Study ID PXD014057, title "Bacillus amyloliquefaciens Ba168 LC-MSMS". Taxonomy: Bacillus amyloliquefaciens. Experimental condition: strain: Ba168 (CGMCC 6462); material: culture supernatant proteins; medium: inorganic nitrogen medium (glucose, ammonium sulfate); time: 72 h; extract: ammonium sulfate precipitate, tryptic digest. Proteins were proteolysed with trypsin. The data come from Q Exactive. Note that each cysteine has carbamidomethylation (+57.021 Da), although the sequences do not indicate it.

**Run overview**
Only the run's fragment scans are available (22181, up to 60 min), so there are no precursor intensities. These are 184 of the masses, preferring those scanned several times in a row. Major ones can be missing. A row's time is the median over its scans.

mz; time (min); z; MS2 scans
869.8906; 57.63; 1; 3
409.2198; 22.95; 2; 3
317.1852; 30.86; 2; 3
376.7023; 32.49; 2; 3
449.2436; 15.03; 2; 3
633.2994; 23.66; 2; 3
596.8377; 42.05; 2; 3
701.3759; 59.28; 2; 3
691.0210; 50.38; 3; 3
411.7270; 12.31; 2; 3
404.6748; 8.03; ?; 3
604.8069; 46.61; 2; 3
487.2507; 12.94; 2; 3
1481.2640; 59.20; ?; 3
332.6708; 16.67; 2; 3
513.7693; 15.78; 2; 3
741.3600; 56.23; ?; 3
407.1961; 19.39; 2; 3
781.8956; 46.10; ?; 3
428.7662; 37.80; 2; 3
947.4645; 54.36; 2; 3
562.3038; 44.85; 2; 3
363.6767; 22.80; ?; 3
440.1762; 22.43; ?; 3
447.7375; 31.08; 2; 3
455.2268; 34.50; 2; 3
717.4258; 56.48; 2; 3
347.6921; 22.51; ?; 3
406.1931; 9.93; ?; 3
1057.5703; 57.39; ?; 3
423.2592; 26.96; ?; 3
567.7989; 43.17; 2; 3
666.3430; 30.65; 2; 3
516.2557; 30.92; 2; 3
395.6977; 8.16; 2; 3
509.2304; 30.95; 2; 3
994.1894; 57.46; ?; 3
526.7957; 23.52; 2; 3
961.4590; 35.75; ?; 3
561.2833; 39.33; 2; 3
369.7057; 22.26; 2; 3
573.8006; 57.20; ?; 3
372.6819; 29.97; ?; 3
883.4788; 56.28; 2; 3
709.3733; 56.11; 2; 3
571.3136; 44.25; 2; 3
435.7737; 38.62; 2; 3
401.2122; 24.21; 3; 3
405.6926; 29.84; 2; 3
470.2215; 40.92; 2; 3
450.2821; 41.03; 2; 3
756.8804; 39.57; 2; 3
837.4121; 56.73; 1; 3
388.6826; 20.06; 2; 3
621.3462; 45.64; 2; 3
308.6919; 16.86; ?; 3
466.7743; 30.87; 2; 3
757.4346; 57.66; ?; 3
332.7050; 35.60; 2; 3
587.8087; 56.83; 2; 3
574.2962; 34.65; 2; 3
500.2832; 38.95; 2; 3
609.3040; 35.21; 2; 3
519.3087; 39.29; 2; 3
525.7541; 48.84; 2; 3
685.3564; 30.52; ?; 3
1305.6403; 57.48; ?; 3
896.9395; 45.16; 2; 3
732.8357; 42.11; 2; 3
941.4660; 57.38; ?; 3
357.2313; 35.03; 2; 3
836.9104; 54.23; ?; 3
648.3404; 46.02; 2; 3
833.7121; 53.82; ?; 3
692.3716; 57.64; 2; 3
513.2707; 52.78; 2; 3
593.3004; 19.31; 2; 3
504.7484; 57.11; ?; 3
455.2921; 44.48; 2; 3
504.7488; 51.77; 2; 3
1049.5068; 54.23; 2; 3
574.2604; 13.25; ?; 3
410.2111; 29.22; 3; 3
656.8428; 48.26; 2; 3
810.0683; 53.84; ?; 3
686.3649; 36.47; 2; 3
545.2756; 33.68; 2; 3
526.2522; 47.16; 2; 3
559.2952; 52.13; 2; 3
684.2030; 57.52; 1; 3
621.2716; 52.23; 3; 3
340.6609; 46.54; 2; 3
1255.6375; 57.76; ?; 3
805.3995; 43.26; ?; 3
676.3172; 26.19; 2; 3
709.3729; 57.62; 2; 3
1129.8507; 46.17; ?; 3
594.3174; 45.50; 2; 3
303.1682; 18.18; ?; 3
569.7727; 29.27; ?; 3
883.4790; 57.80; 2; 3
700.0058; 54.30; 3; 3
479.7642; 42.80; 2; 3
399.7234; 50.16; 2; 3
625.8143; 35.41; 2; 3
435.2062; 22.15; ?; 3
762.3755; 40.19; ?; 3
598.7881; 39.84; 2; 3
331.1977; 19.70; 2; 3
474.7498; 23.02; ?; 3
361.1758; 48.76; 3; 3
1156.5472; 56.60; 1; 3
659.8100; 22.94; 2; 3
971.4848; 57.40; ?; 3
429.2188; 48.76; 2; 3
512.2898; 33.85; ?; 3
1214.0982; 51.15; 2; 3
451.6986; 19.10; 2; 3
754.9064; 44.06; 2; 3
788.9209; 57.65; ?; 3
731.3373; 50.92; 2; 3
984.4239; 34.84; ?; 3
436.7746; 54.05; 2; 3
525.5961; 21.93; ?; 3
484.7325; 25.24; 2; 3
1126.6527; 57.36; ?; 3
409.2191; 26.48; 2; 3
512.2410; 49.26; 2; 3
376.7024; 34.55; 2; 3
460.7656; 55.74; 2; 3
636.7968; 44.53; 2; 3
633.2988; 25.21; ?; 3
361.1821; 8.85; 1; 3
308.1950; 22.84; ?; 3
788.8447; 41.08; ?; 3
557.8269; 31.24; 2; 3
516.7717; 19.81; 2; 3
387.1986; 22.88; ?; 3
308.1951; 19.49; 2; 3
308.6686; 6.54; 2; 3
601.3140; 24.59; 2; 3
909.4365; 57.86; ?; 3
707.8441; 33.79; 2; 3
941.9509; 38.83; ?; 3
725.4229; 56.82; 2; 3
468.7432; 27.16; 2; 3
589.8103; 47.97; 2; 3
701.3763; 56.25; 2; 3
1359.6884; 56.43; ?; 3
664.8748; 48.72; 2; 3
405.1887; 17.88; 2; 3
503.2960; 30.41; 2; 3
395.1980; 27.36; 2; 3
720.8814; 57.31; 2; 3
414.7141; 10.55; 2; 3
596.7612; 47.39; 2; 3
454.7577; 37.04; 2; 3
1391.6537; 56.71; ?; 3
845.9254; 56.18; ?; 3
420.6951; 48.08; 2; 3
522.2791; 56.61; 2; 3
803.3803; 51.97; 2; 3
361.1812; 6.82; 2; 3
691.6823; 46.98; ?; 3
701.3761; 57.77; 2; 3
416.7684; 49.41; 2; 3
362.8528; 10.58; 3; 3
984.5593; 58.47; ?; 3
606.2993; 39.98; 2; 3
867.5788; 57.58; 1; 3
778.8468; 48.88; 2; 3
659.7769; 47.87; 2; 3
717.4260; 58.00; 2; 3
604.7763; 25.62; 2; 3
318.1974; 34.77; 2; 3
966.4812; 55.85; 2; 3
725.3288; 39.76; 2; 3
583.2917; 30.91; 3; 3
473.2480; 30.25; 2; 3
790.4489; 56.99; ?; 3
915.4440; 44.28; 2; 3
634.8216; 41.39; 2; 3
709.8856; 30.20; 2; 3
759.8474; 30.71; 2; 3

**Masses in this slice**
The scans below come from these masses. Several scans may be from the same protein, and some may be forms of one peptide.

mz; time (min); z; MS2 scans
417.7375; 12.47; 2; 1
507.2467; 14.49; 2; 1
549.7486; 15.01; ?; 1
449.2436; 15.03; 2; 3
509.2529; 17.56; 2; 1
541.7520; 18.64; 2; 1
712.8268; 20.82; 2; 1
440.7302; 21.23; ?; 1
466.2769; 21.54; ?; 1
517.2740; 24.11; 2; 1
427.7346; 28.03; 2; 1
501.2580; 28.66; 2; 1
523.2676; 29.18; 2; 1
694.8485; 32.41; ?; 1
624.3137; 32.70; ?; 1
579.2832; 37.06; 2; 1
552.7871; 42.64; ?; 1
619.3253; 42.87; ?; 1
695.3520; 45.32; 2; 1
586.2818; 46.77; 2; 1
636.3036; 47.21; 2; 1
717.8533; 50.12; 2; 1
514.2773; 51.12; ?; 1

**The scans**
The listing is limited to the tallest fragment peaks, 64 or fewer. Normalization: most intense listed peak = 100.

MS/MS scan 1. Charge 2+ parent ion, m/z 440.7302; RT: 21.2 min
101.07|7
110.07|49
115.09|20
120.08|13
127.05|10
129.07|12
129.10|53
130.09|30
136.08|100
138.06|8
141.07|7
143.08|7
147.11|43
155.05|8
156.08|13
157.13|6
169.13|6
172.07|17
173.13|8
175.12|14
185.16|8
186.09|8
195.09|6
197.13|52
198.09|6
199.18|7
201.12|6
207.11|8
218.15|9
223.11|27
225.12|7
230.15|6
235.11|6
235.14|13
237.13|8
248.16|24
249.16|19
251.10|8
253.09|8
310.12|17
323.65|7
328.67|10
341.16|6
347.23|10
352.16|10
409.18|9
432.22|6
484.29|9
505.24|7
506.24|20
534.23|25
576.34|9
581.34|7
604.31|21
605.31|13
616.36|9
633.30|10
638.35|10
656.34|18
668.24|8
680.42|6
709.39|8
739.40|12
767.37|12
Fragment matches:
- y1 +K, 147.11
- y2 +T, 248.16
- y3 +V, 347.23
- y4 +H, 484.29
- y6 +GD, 656.34
- y6²⁺, 328.67
- b2 +[Gln->pyro-Glu]-QI, 225.12
- b5 +GDH, 534.23
- b6 +V, 633.30
- y1-H2O, 129.10
- y1-NH3, 130.09
- y2-H2O, 230.15
- b2-H2O, 207.11
- a2, 197.13
- a5, 506.24
- a6, 605.31
- internal-GDH, 310.12
- internal-DHV, 352.16
- internal-GDHV, 409.18
- immonium Q, 101.07
- immonium H, 110.07
What it could be:
1) [Gln->pyro-Glu]-QIGDHVTK | secure
Source protein: Beta-lactamase (penP, Q44674)

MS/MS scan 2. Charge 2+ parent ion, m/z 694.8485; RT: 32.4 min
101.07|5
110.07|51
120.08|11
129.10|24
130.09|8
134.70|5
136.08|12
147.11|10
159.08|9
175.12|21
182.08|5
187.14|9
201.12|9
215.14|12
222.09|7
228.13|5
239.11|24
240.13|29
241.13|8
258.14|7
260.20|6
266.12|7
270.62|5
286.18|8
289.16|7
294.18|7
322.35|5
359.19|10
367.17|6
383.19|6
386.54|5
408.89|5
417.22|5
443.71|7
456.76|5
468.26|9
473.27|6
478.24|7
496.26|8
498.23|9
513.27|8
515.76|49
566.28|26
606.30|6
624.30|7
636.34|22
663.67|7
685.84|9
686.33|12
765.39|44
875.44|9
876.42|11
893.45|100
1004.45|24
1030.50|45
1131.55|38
Fragment matches:
- y1 +R, 175.12
- y2 +N, 289.16
- y5 +SFL, 636.34
- y6 +E, 765.39
- y6²⁺, 383.19
- y7 +Q, 893.45
- y8 +H, 1030.50
- y8²⁺, 515.76
- y9 +T, 1131.55
- y9²⁺, 566.28
- b2 +GT, 159.08
- b3 +V, 258.14
- b4 +T, 359.19
- b5 +H, 496.26
- b6 +Q, 624.30
- y7-H2O, 875.44
- y7-NH3, 876.42
- b3-H2O, 240.13
- b5-H2O, 478.24
- b6-H2O, 606.30
- a5, 468.26
- precursor-H2O²⁺, 685.84
- precursor-NH3²⁺, 686.33
- internal-TV, 201.12
- internal-LN, 228.13
- internal-TH, 239.11
- internal-HQ, 266.12
- internal-THQ, 367.17
- immonium Q, 101.07
- immonium H, 110.07
- immonium F, 120.08
What it could be:
1) GTVTHQESFLNR | secure
Source protein: Lactate utilization protein C (lutC, A0AAP3YCN8)

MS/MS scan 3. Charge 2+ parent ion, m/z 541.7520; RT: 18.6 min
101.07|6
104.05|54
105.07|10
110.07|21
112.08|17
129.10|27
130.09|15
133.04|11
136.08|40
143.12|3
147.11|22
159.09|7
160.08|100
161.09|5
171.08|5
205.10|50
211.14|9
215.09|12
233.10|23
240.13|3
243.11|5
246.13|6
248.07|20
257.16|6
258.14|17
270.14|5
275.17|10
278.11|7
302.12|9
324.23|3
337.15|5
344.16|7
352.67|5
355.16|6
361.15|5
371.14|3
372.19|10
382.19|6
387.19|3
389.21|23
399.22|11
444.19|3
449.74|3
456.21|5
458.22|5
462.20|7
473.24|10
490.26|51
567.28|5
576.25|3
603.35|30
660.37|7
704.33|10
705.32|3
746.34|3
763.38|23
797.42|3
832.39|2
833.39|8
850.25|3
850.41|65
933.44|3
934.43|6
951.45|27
Fragment matches:
- y1 +K, 147.11
- y2 +Q, 275.17
- y3 +N, 389.21
- y4 +T, 490.26
- y5 +I, 603.35
- y6 +C, 763.38
- y6²⁺, 382.19
- y7 +S, 850.41
- y8 +T, 951.45
- b2 +MT, 233.10
- y1-H2O, 129.10
- y1-NH3, 130.09
- y2-H2O, 257.16
- y2-NH3, 258.14
- y3-NH3, 372.19
- y4-NH3, 473.24
- y6-NH3, 746.34
- y7-H2O, 832.39
- y7-NH3, 833.39
- y8-H2O, 933.44
- y8-NH3, 934.43
- b2-H2O, 215.09
- b3-H2O, 302.12
- a2, 205.10
- internal-NQ, 243.11
- internal-SC, 248.07
- internal-TNQ, 344.16
- internal-SCI, 361.15
- internal-TSCI, 462.20
- immonium Q, 101.07
- immonium M, 104.05
- immonium C(cam), 133.04
What it could be:
1) MTSCITNQK | secure
Source protein: Beta-lactamase (penP, Q44674)

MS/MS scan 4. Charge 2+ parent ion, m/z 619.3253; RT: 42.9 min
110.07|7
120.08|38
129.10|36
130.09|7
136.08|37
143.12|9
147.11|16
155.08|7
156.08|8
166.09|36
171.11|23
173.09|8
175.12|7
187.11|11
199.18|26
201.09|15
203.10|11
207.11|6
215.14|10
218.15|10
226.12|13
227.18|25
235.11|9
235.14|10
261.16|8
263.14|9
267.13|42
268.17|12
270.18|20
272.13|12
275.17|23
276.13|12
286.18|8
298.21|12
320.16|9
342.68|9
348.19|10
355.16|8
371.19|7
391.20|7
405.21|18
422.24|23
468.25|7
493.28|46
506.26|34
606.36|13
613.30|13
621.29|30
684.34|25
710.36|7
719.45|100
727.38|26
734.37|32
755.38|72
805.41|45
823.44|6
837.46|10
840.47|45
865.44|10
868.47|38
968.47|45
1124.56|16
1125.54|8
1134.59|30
Fragment matches:
- y1 +K, 147.11
- y2 +N, 261.16
- y3 +S, 348.19
- y4 +G, 405.21
- y5 +T, 506.26
- y6 +D, 621.29
- y7 +I, 734.37
- y8 +A, 805.41
- y9 +Y, 968.47
- y11 +GV, 1124.56
- b2 +LG, 171.11
- b3 +V, 270.18
- y1-H2O, 129.10
- y1-NH3, 130.09
- a2, 143.12
- internal-GVY, 320.16
- internal-GVYA, 391.20
- immonium Y, 136.08
What it could be:
1) LGVYAIDTGSNK | secure
Source protein: Beta-lactamase (penP, Q44674)

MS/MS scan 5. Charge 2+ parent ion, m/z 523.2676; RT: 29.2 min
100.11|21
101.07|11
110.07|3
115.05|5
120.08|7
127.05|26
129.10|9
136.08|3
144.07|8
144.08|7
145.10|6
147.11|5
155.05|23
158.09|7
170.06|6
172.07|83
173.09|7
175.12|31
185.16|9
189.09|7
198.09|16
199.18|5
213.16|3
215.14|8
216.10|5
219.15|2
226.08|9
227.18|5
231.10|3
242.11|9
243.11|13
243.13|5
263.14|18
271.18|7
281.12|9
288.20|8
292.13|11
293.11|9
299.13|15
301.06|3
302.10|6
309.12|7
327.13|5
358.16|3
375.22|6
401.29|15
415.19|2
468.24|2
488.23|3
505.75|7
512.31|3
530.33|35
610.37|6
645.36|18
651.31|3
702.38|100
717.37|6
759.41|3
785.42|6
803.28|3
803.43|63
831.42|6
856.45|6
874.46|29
Fragment matches:
- y1 +R, 175.12
- y2 +I, 288.20
- y3 +L, 401.29
- y4 +E, 530.33
- y5 +D, 645.36
- y6 +G, 702.38
- y7 +T, 803.43
- y8 +A, 874.46
- b2 +GN, 172.07
- b3 +A, 243.11
- y1-NH3, 158.09
- y2-NH3, 271.18
- y4-H2O, 512.31
- y7-H2O, 785.42
- y8-H2O, 856.45
- b2-NH3, 155.05
- b3-NH3, 226.08
- b4-NH3, 327.13
- a2, 144.08
- internal-AT-CO, 145.10
- internal-AT, 173.09
- internal-LI-CO, 199.18
- internal-EL-CO, 215.14
- internal-LI, 227.18
- internal-EL, 243.13
- internal-GDE, 302.10
- internal-DEL, 358.16
What it could be:
1) GNATGDELIR | secure
Source protein: Beta-lactamase (penP, Q44674)

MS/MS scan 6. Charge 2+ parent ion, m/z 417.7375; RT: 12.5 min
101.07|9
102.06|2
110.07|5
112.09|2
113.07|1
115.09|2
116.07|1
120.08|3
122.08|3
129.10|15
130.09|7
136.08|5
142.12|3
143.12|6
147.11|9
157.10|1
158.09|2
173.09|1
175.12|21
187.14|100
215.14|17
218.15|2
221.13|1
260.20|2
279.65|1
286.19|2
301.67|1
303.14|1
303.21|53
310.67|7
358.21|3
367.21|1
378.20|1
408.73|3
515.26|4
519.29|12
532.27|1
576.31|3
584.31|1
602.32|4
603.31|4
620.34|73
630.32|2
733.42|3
Fragment matches:
- y1 +R, 175.12
- y2 +K, 303.21
- y4 +TD, 519.29
- y5 +T, 620.34
- y5²⁺, 310.67
- y6 +L, 733.42
- y6²⁺, 367.21
- b2 +TL, 215.14
- y1-NH3, 158.09
- y2-NH3, 286.19
- y5-H2O, 602.32
- y5-NH3, 603.31
- y5-H2O²⁺, 301.67
- y6-H2O²⁺, 358.21
- a2, 187.14
- precursor-H2O²⁺, 408.73
- immonium R-NH3, 112.09
What it could be:
1) TLTTDKR | secure
Source protein: Beta-lactamase (penP, Q44674)

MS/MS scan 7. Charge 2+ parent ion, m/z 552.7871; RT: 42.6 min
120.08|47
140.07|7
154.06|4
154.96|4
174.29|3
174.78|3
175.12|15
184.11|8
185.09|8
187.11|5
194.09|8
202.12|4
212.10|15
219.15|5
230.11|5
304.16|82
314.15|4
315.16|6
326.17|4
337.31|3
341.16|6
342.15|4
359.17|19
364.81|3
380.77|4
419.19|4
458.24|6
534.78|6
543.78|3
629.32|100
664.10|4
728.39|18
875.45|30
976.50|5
Fragment matches:
- y1 +R, 175.12
- y2 +E, 304.16
- y3 +D, 419.19
- y5 +PI, 629.32
- y5²⁺, 315.16
- y6 +V, 728.39
- y7 +F, 875.45
- y8 +T, 976.50
- b2 +QT, 230.11
- b2-H2O, 212.10
- b3-H2O, 359.17
- b4-H2O, 458.24
- a2, 202.12
- precursor-H2O²⁺, 543.78
- internal-PID, 326.17
- immonium F, 120.08
What it could be:
1) QTFVPIDER | secure
Source protein: Citrate synthase (citZ, A0A9Q3LDE4)

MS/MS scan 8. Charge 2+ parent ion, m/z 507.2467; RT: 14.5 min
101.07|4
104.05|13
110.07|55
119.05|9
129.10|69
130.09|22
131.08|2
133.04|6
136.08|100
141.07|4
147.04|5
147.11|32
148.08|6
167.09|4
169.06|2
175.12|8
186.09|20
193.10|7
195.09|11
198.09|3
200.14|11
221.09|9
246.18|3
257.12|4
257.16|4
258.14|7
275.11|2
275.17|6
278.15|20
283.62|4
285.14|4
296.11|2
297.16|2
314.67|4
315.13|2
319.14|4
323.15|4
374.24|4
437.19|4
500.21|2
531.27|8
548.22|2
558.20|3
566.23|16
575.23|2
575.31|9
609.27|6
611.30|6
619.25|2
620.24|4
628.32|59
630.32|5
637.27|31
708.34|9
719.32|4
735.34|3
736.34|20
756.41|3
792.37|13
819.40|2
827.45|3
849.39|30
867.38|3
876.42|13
Fragment matches:
- y1 +K, 147.11
- y2 +M, 278.15
- y8, 819.40
- y9 +G, 876.42
- b2 +HG, 195.09
- b4 +GA, 323.15
- b5 +N, 437.19
- b6 +E, 566.23
- b6²⁺, 283.62
- b7 +A, 637.27
- b7²⁺, 319.14
- b8 +V, 736.34
- b9 +M, 867.38
- y1-H2O, 129.10
- y1-NH3, 130.09
- b6-H2O, 548.22
- b6-NH3²⁺, 275.11
- b7-H2O, 619.25
- b7-NH3, 620.24
- b8-NH3, 719.32
- a2, 167.09
- a7, 609.27
- a8, 708.34
- internal-GGA, 186.09
- internal-ANE, 315.13
- immonium M, 104.05
- immonium H, 110.07
What it could be:
1) HGGANEAVMK | secure
Source protein: Citrate synthase (citZ, A0A9Q3LDE4)

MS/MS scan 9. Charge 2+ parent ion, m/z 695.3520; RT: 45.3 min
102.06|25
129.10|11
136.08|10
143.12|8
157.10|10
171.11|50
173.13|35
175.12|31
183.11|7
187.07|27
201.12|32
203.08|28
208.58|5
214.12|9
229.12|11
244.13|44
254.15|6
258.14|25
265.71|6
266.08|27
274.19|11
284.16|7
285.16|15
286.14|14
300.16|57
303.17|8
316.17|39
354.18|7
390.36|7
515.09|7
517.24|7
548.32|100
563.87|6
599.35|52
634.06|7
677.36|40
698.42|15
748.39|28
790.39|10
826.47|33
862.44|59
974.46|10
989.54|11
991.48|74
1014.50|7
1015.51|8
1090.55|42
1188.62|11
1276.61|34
Fragment matches:
- y1 +R, 175.12
- y4 +PYI, 548.32
- y5 +E, 677.36
- y6 +A, 748.39
- y7 +N, 862.44
- y8 +E, 991.48
- y9 +V, 1090.55
- y11 +GE, 1276.61
- b2 +IG, 171.11
- b3 +E, 300.16
- y8-NH3, 974.46
- a2, 143.12
- internal-GE, 187.07
- internal-EV-CO, 201.12
- internal-EV, 229.12
- internal-GEV, 286.14
- immonium E, 102.06
- immonium Y, 136.08
What it could be:
1) IGEVENAEPYIR | secure
Source protein: Citrate synthase (citZ, A0A9Q3LDE4)

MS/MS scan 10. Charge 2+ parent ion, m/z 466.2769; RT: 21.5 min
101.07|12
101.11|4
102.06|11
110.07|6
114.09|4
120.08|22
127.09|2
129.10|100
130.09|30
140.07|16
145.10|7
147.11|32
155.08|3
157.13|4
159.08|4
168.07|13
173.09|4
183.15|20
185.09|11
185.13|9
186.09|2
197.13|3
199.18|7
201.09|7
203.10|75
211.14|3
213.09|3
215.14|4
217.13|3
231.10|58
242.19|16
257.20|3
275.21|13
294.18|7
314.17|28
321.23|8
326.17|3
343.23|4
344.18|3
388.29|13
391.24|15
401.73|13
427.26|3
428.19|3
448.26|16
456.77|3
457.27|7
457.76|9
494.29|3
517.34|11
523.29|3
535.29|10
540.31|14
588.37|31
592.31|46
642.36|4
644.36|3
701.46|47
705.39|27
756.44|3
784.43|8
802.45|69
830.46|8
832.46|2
Fragment matches:
- y1 +K, 147.11
- y2 +K, 275.21
- y3 +L, 388.29
- y4 +E, 517.34
- y5 +A, 588.37
- y6 +L, 701.46
- b2 +TE, 231.10
- b3 +L, 344.18
- y1-H2O, 129.10
- y1-NH3, 130.09
- y2-H2O, 257.20
- b2-H2O, 213.09
- b3-H2O, 326.17
- a2, 203.10
- precursor-NH3²⁺, 457.76
- internal-ELA, 314.17
- internal-LAEL, 427.26
- immonium K, 101.11
- immonium E, 102.06
What it could be:
1) TELAELKK | secure
Source protein: Citrate synthase (citZ, A0A9Q3LDE4)

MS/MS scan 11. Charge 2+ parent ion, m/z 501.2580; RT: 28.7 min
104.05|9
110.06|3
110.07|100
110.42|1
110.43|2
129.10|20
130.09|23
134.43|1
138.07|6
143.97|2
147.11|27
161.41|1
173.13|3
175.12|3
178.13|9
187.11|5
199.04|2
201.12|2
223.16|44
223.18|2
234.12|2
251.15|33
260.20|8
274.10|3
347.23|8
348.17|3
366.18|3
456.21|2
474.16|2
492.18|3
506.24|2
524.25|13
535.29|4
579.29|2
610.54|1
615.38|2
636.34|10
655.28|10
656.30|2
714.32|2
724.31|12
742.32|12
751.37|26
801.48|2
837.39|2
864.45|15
Fragment matches:
- y1 +K, 147.11
- y2 +L, 260.20
- y3 +S, 347.23
- y5 +GM, 535.29
- y6 +T, 636.34
- y7 +D, 751.37
- y8 +L, 864.45
- b2 +HL, 251.15
- b3 +D, 366.18
- b5 +TG, 524.25
- b6 +M, 655.28
- b7 +S, 742.32
- y1-H2O, 129.10
- y1-NH3, 130.09
- b3-H2O, 348.17
- b5-H2O, 506.24
- b7-H2O, 724.31
- b8-H2O, 837.39
- a2, 223.16
- a7, 714.32
- internal-SL-CO, 173.13
- internal-SL, 201.12
- internal-DTG, 274.10
- immonium M, 104.05
- immonium H, 110.07
What it could be:
1) HLDTGMSLK | secure
Source protein: Beta-lactamase (penP, Q44674)

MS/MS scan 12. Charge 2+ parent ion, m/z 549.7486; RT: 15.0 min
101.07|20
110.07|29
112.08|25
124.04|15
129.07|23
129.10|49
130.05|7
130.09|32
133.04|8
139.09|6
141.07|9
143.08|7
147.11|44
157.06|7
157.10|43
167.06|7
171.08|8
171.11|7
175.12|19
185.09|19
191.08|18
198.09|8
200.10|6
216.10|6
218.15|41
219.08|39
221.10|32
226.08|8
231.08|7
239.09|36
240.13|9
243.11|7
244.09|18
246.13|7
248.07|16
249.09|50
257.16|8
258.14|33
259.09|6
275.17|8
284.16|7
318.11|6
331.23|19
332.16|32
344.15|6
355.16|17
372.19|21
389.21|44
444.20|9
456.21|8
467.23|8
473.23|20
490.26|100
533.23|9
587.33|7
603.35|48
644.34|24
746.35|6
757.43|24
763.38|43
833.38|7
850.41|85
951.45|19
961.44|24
Compared with scan 3, the neutral mass is about 15.99 Da heavier. The peaks in common include that scan's y1, y2, y3, y4, y5, y6, y7 and y8. Moved by the same mass: that scan's b2 to 249.09.
Fragment matches:
- y1 +K, 147.11
- y2 +Q, 275.17
- y3 +N, 389.21
- y4 +T, 490.26
- y5 +I, 603.35
- y6 +C, 763.38
- y7 +S, 850.41
- y8 +T, 951.45
- b2 +M[Oxidation]T, 249.09
- y1-H2O, 129.10
- y1-NH3, 130.09
- y2-H2O, 257.16
- y2-NH3, 258.14
- y3-NH3, 372.19
- y4-NH3, 473.23
- y6-NH3, 746.35
- y7-NH3, 833.38
- y8-H2O²⁺, 467.23
- b2-CH4SO, 185.09
- b2-H2O, 231.08
- b3-H2O, 318.11
- a2, 221.10
- internal-TN-H2O, 198.09
- internal-TN, 216.10
- internal-NQ, 243.11
- internal-SC, 248.07
- internal-TNQ, 344.15
- immonium Q, 101.07
- immonium C(cam), 133.04
What it could be:
1) M[Oxidation]TSCITNQK | secure
Source protein: Beta-lactamase (penP, Q44674)

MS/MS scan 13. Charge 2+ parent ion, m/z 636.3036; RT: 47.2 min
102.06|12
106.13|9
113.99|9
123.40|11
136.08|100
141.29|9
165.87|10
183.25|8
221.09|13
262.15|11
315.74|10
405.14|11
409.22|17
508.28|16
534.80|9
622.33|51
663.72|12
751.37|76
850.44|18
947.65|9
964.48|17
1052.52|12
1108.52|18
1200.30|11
Fragment matches:
- y2 +SR, 262.15
- y3 +F, 409.22
- y4 +V, 508.28
- y5 +N, 622.33
- y6 +E, 751.37
- y7 +V, 850.44
- y8 +N, 964.48
- y10 +GS, 1108.52
- b2 +YG, 221.09
- b4-NH3, 405.14
- immonium E, 102.06
- immonium Y, 136.08
What it could be:
1) YGSNVENVFSR | secure
Source protein: Glycerol-3-phosphate dehydrogenase (glpD, A0AAP4DIN3)

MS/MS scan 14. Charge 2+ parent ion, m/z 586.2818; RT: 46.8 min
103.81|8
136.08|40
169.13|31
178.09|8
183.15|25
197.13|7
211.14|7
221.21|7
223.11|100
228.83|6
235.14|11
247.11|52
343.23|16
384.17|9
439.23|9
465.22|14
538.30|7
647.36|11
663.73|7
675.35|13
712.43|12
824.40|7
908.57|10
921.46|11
Fragment matches:
- y2 +PM, 247.11
- y3 +H, 384.17
- y7, 824.40
- y8 +P, 921.46
- a2, 223.11
- internal-PL-CO, 183.15
- internal-PL, 211.14
- internal-PLNN, 439.23
- internal-NNVH, 465.22
- immonium Y, 136.08
What it could be:
1) SYPLNNVHPM | favoured
Source protein: Citrate synthase (citZ, A0A9Q3LDE4), if the peptide is right

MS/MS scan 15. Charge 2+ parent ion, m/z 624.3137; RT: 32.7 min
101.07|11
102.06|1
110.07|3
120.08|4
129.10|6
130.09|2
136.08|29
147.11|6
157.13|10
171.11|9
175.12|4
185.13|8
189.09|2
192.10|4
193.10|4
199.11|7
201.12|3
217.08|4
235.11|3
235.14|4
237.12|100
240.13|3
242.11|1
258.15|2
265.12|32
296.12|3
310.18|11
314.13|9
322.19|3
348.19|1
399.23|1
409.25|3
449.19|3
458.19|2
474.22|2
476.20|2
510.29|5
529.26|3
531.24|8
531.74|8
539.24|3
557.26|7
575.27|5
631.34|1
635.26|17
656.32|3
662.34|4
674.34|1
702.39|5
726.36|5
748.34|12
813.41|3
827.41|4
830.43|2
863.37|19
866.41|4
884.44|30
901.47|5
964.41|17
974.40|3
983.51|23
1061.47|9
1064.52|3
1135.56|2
Fragment matches:
- y1 +K, 147.11
- y2 +Y, 310.18
- y3 +V, 409.25
- y4 +T, 510.29
- y6 +TD, 726.36
- y7 +T, 827.41
- y8 +G, 884.44
- y9 +V, 983.51
- b2 +TY, 265.12
- y1-H2O, 129.10
- y1-NH3, 130.09
- a2, 237.12
- internal-TD-CO, 189.09
- internal-TV, 201.12
- internal-TD, 217.08
- internal-VGT-H2O, 240.13
- internal-VGT, 258.15
- immonium Y, 136.08
What it could be:
1) TYVGTTDTVYK | secure
Source protein: Glycerol-3-phosphate dehydrogenase (glpD, A0AAP4DIN3)

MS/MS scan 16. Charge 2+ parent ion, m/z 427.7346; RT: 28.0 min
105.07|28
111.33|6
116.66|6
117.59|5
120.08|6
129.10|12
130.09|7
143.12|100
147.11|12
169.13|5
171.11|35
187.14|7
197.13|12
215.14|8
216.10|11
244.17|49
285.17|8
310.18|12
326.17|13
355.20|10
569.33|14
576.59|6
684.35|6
Fragment matches:
- y1 +K, 147.11
- y2 +P, 244.17
- y5 +PVE, 569.33
- y5²⁺, 285.17
- y6 +D, 684.35
- b2 +GL, 171.11
- y1-H2O, 129.10
- y1-NH3, 130.09
- y3-H2O, 355.20
- a2, 143.12
- internal-PV-CO, 169.13
- internal-PV, 197.13
- internal-LDP, 326.17
What it could be:
1) GLDPVEPK | favoured
Source protein: Citrate synthase (citZ, A0A9Q3LDE4), if the peptide is right

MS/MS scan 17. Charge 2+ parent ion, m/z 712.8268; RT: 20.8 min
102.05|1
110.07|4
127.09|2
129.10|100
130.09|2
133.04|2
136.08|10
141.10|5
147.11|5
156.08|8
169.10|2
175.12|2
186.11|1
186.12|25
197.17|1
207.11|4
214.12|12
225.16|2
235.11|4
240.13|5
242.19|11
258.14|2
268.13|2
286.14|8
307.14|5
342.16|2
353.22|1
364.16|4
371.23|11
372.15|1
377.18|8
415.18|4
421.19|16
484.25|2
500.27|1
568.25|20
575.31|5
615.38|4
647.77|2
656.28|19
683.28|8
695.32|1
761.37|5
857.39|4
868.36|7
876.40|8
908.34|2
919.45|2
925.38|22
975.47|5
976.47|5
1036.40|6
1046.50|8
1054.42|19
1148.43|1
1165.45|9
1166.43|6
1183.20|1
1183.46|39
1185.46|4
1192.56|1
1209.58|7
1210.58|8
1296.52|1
Fragment matches:
- y1 +K, 147.11
- y2 +C, 307.14
- y3 +G, 364.16
- y4 +G, 421.19
- y5 +F, 568.25
- y6 +D, 683.28
- y8 +GQ, 868.36
- y9 +G, 925.38
- y10 +E, 1054.42
- y11 +E, 1183.46
- y12²⁺ +K, 656.28
- b2 +LK, 242.19
- b3 +E, 371.23
- b4 +E, 500.27
- b8, 857.39
- y1-H2O, 129.10
- y1-NH3, 130.09
- y10-H2O, 1036.40
- y11-H2O, 1165.45
- y11-NH3, 1166.43
- y12-NH3²⁺, 647.77
- b2-NH3, 225.16
- b3-H2O, 353.22
- internal-KE-H2O, 240.13
- internal-KE, 258.14
- internal-EGGQ, 372.15
- immonium E, 102.05
- immonium C(cam), 133.04
What it could be:
1) LKEEGGQDFGGCK | secure
Source protein: Glycerol-3-phosphate dehydrogenase (glpD, A0AAP4DIN3)

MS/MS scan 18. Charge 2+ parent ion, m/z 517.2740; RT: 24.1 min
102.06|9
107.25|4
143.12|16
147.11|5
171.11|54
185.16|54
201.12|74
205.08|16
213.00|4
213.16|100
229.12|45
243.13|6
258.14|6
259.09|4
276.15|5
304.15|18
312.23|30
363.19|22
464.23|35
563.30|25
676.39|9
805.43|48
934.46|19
Fragment matches:
- y1 +K, 147.11
- y2 +E, 276.15
- y3 +S, 363.19
- y4 +T, 464.23
- y5 +V, 563.30
- y6 +I, 676.39
- y7 +E, 805.43
- y8 +E, 934.46
- b2 +VE, 229.12
- y2-H2O, 258.14
- a2, 201.12
- internal-IV-CO, 185.16
- internal-IV, 213.16
- internal-EI, 243.13
- internal-EE, 259.09
- immonium E, 102.06
What it could be:
1) VEEIVTSEK | secure
Source protein: Citrate synthase (citZ, A0A9Q3LDE4)

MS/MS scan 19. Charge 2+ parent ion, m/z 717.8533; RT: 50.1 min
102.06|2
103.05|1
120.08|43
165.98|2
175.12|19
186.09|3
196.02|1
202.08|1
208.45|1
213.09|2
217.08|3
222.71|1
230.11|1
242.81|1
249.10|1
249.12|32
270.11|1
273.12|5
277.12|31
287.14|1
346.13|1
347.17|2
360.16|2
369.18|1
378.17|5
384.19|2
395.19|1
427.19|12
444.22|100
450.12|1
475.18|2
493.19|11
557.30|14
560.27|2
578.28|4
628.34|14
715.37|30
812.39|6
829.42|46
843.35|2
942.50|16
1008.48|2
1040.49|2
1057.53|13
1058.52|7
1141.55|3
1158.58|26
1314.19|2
Fragment matches:
- y1 +R, 175.12
- y3 +GD, 347.17
- y4 +P, 444.22
- y5 +I, 557.30
- y6 +A, 628.34
- y7 +S, 715.37
- y8 +N, 829.42
- y9 +L, 942.50
- y10 +D, 1057.53
- y11 +T, 1158.58
- b2 +FE, 277.12
- b3 +T, 378.17
- b4 +D, 493.19
- y2-NH3, 273.12
- y4-NH3, 427.19
- y8-NH3, 812.39
- y11-NH3, 1141.55
- b3-H2O, 360.16
- b4-H2O, 475.18
- a2, 249.12
- internal-NS, 202.08
- internal-TD, 217.08
- internal-PGD, 270.11
- internal-ETD, 346.13
- immonium E, 102.06
- immonium F, 120.08
What it could be:
1) FETDLNSAIPGDR | probable
Source protein: a variant or close relative of Beta-lactamase (penP, Q44674)

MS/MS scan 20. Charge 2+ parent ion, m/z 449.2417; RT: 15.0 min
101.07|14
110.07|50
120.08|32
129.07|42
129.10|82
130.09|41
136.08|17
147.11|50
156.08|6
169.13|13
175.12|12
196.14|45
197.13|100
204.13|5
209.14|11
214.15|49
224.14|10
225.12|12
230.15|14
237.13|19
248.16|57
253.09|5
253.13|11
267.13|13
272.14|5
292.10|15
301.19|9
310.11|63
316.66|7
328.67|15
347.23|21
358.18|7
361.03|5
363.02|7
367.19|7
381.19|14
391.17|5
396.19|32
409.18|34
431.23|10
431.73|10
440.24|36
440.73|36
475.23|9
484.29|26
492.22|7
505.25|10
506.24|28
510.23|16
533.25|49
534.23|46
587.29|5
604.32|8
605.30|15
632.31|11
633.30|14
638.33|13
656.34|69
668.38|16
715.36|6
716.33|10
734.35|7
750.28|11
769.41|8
Relative to scan 1, the neutral mass is about 17.02 Da heavier. Shared peaks include scan 1's y1, y2, y3, y4, y6 and y6²⁺.
Fragment matches:
- y1 +K, 147.11
- y2 +T, 248.16
- y3 +V, 347.23
- y4 +H, 484.29
- y6 +GD, 656.34
- y6²⁺, 328.67
- y7 +I, 769.41
- y1-H2O, 129.10
- y1-NH3, 130.09
- y2-H2O, 230.15
- y6-H2O, 638.33
- b2-H2O, 224.14
- b2-NH3, 225.12
- b4-H2O, 396.19
- b5-H2O, 533.25
- b5-NH3, 534.23
- b5-H2O²⁺, 267.13
- b6-H2O, 632.31
- b6-NH3, 633.30
- b6-H2O²⁺, 316.66
- b7-NH3, 734.35
- b7-H2O²⁺, 367.19
- a1, 101.07
- a2, 214.15
- precursor-H2O²⁺, 440.24
- precursor-NH3²⁺, 440.73
- internal-HV-CO, 209.14
- internal-HV, 237.13
- internal-DH, 253.09
- internal-GDH, 310.11
- internal-GDHV, 409.18
- immonium H, 110.07
What it could be:
1) QIGDHVTK | secure
Source protein: Beta-lactamase (penP, Q44674)

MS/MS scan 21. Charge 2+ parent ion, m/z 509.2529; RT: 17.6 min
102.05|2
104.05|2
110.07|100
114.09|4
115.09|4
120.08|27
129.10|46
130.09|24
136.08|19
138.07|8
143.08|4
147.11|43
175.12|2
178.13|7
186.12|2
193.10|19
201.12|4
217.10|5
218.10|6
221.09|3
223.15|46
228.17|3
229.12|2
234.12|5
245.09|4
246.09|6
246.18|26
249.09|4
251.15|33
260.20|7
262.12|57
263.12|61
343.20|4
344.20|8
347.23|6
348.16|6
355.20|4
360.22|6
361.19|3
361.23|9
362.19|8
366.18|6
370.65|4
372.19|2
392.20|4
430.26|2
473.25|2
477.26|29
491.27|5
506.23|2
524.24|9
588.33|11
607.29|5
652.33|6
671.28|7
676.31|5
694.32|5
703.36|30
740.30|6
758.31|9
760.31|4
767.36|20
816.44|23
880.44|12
Against scan 11, this peptide measures about 15.99 Da heavier. Shared peaks include scan 11's b2, b3, b5, y1, y2 and y3. Shifted by that mass: scan 11's b6 to 671.28, b7 to 758.31, y6 to 652.33, y7 to 767.36, y8 to 880.44.
Fragment matches:
- y1 +K, 147.11
- y2 +L, 260.20
- y3 +S, 347.23
- y6 +TGM[Oxidation], 652.33
- y7 +D, 767.36
- y8 +L, 880.44
- b2 +HL, 251.15
- b3 +D, 366.18
- b5 +TG, 524.24
- b6 +M[Oxidation], 671.28
- b7 +S, 758.31
- y1-H2O, 129.10
- y1-NH3, 130.09
- y4-CH4SO, 430.26
- y6-CH4SO, 588.33
- y7-CH4SO, 703.36
- y8-CH4SO, 816.44
- b3-H2O, 348.16
- b5-H2O, 506.23
- b6-CH4SO, 607.29
- b7-H2O, 740.30
- b7-H2O²⁺, 370.65
- a2, 223.15
- precursor-CH4SO²⁺, 477.26
- internal-SL, 201.12
- internal-LD, 229.12
- immonium M, 104.05
- immonium H, 110.07
What it could be:
1) HLDTGM[Oxidation]SLK | secure
Source protein: Beta-lactamase (penP, Q44674)

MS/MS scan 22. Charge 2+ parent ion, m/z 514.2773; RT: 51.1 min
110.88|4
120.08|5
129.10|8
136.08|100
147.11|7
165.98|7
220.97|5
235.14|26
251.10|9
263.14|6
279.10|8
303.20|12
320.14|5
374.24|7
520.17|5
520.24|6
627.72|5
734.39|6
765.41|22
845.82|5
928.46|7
Fragment matches:
- y1 +K, 147.11
- y3 +GV, 303.20
- y4 +A, 374.24
- y7 +DYL, 765.41
- b2 +VY, 263.14
- y1-H2O, 129.10
- a2, 235.14
- internal-YD-CO, 251.10
- internal-YD, 279.10
- immonium Y, 136.08
What it could be:
1) VYDYLAGVK | favoured
Source protein: Glycerol-3-phosphate dehydrogenase (glpD, A0AAP4DIN3), if the peptide is right

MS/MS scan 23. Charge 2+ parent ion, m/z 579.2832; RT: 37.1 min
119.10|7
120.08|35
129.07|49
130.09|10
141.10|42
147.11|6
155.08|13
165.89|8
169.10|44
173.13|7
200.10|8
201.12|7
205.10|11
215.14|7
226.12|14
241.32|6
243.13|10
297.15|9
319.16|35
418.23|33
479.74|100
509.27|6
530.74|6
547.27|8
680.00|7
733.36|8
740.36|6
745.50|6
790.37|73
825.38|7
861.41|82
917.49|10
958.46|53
Fragment matches:
- y1 +K, 147.11
- y3 +GD, 319.16
- y4 +V, 418.23
- y5 +E, 547.27
- y6 +W, 733.36
- y7 +G, 790.37
- y8 +A, 861.41
- y9 +P, 958.46
- y9²⁺, 479.74
- b2 +AG, 129.07
- b3 +A, 200.10
- b4 +P, 297.15
- y1-NH3, 130.09
- internal-AP-CO, 141.10
- internal-AP, 169.10
- internal-GAP, 226.12
What it could be:
1) AGAPAGWEVGDK | secure
Source protein: Beta-lactamase (penP, Q44674)

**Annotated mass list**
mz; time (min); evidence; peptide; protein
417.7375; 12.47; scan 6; TLTTDKR; penP
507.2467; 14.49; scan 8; HGGANEAVMK; citZ
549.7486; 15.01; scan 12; M[Oxidation]TSCITNQK; penP
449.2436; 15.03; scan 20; QIGDHVTK; penP
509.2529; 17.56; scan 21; HLDTGM[Oxidation]SLK; penP
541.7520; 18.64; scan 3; MTSCITNQK; penP
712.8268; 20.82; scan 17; LKEEGGQDFGGCK; glpD
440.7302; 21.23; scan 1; [Gln->pyro-Glu]-QIGDHVTK; penP
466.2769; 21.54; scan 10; TELAELKK; citZ
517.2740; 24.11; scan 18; VEEIVTSEK; citZ
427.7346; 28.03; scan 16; GLDPVEPK (uncertain); citZ, if the peptide is right
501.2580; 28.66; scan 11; HLDTGMSLK; penP
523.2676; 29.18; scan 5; GNATGDELIR; penP
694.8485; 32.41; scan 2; GTVTHQESFLNR; lutC
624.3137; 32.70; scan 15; TYVGTTDTVYK; glpD
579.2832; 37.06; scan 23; AGAPAGWEVGDK; penP
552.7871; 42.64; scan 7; QTFVPIDER; citZ
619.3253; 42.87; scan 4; LGVYAIDTGSNK; penP
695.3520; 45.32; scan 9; IGEVENAEPYIR; citZ
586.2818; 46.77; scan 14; SYPLNNVHPM (uncertain); citZ, if the peptide is right
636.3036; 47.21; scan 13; YGSNVENVFSR; glpD
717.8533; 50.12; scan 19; FETDLNSAIPGDR; a variant or close relative of penP
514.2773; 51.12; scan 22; VYDYLAGVK (uncertain); glpD, if the peptide is right

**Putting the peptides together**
- Scans 1, 3, 4, 5, 6, 11, 12, 19, 20, 21 and 23: 8 peptides of Beta-lactamase (penP, Q44674) or of its close relatives.
- Scans 7, 8, 9, 10 and 18: 5 peptides of Citrate synthase (citZ, A0A9Q3LDE4). These scans cover residues 57-64, 218-227, 232-243, 293-301 and 363-371 of its 372 residues. Scans 14 and 16 may belong here too.
- Scans 13, 15 and 17: 3 peptides of Glycerol-3-phosphate dehydrogenase (glpD, A0AAP4DIN3). These scans cover residues 291-301, 395-407 and 452-462 of its 555 residues. Scan 22 may belong here too.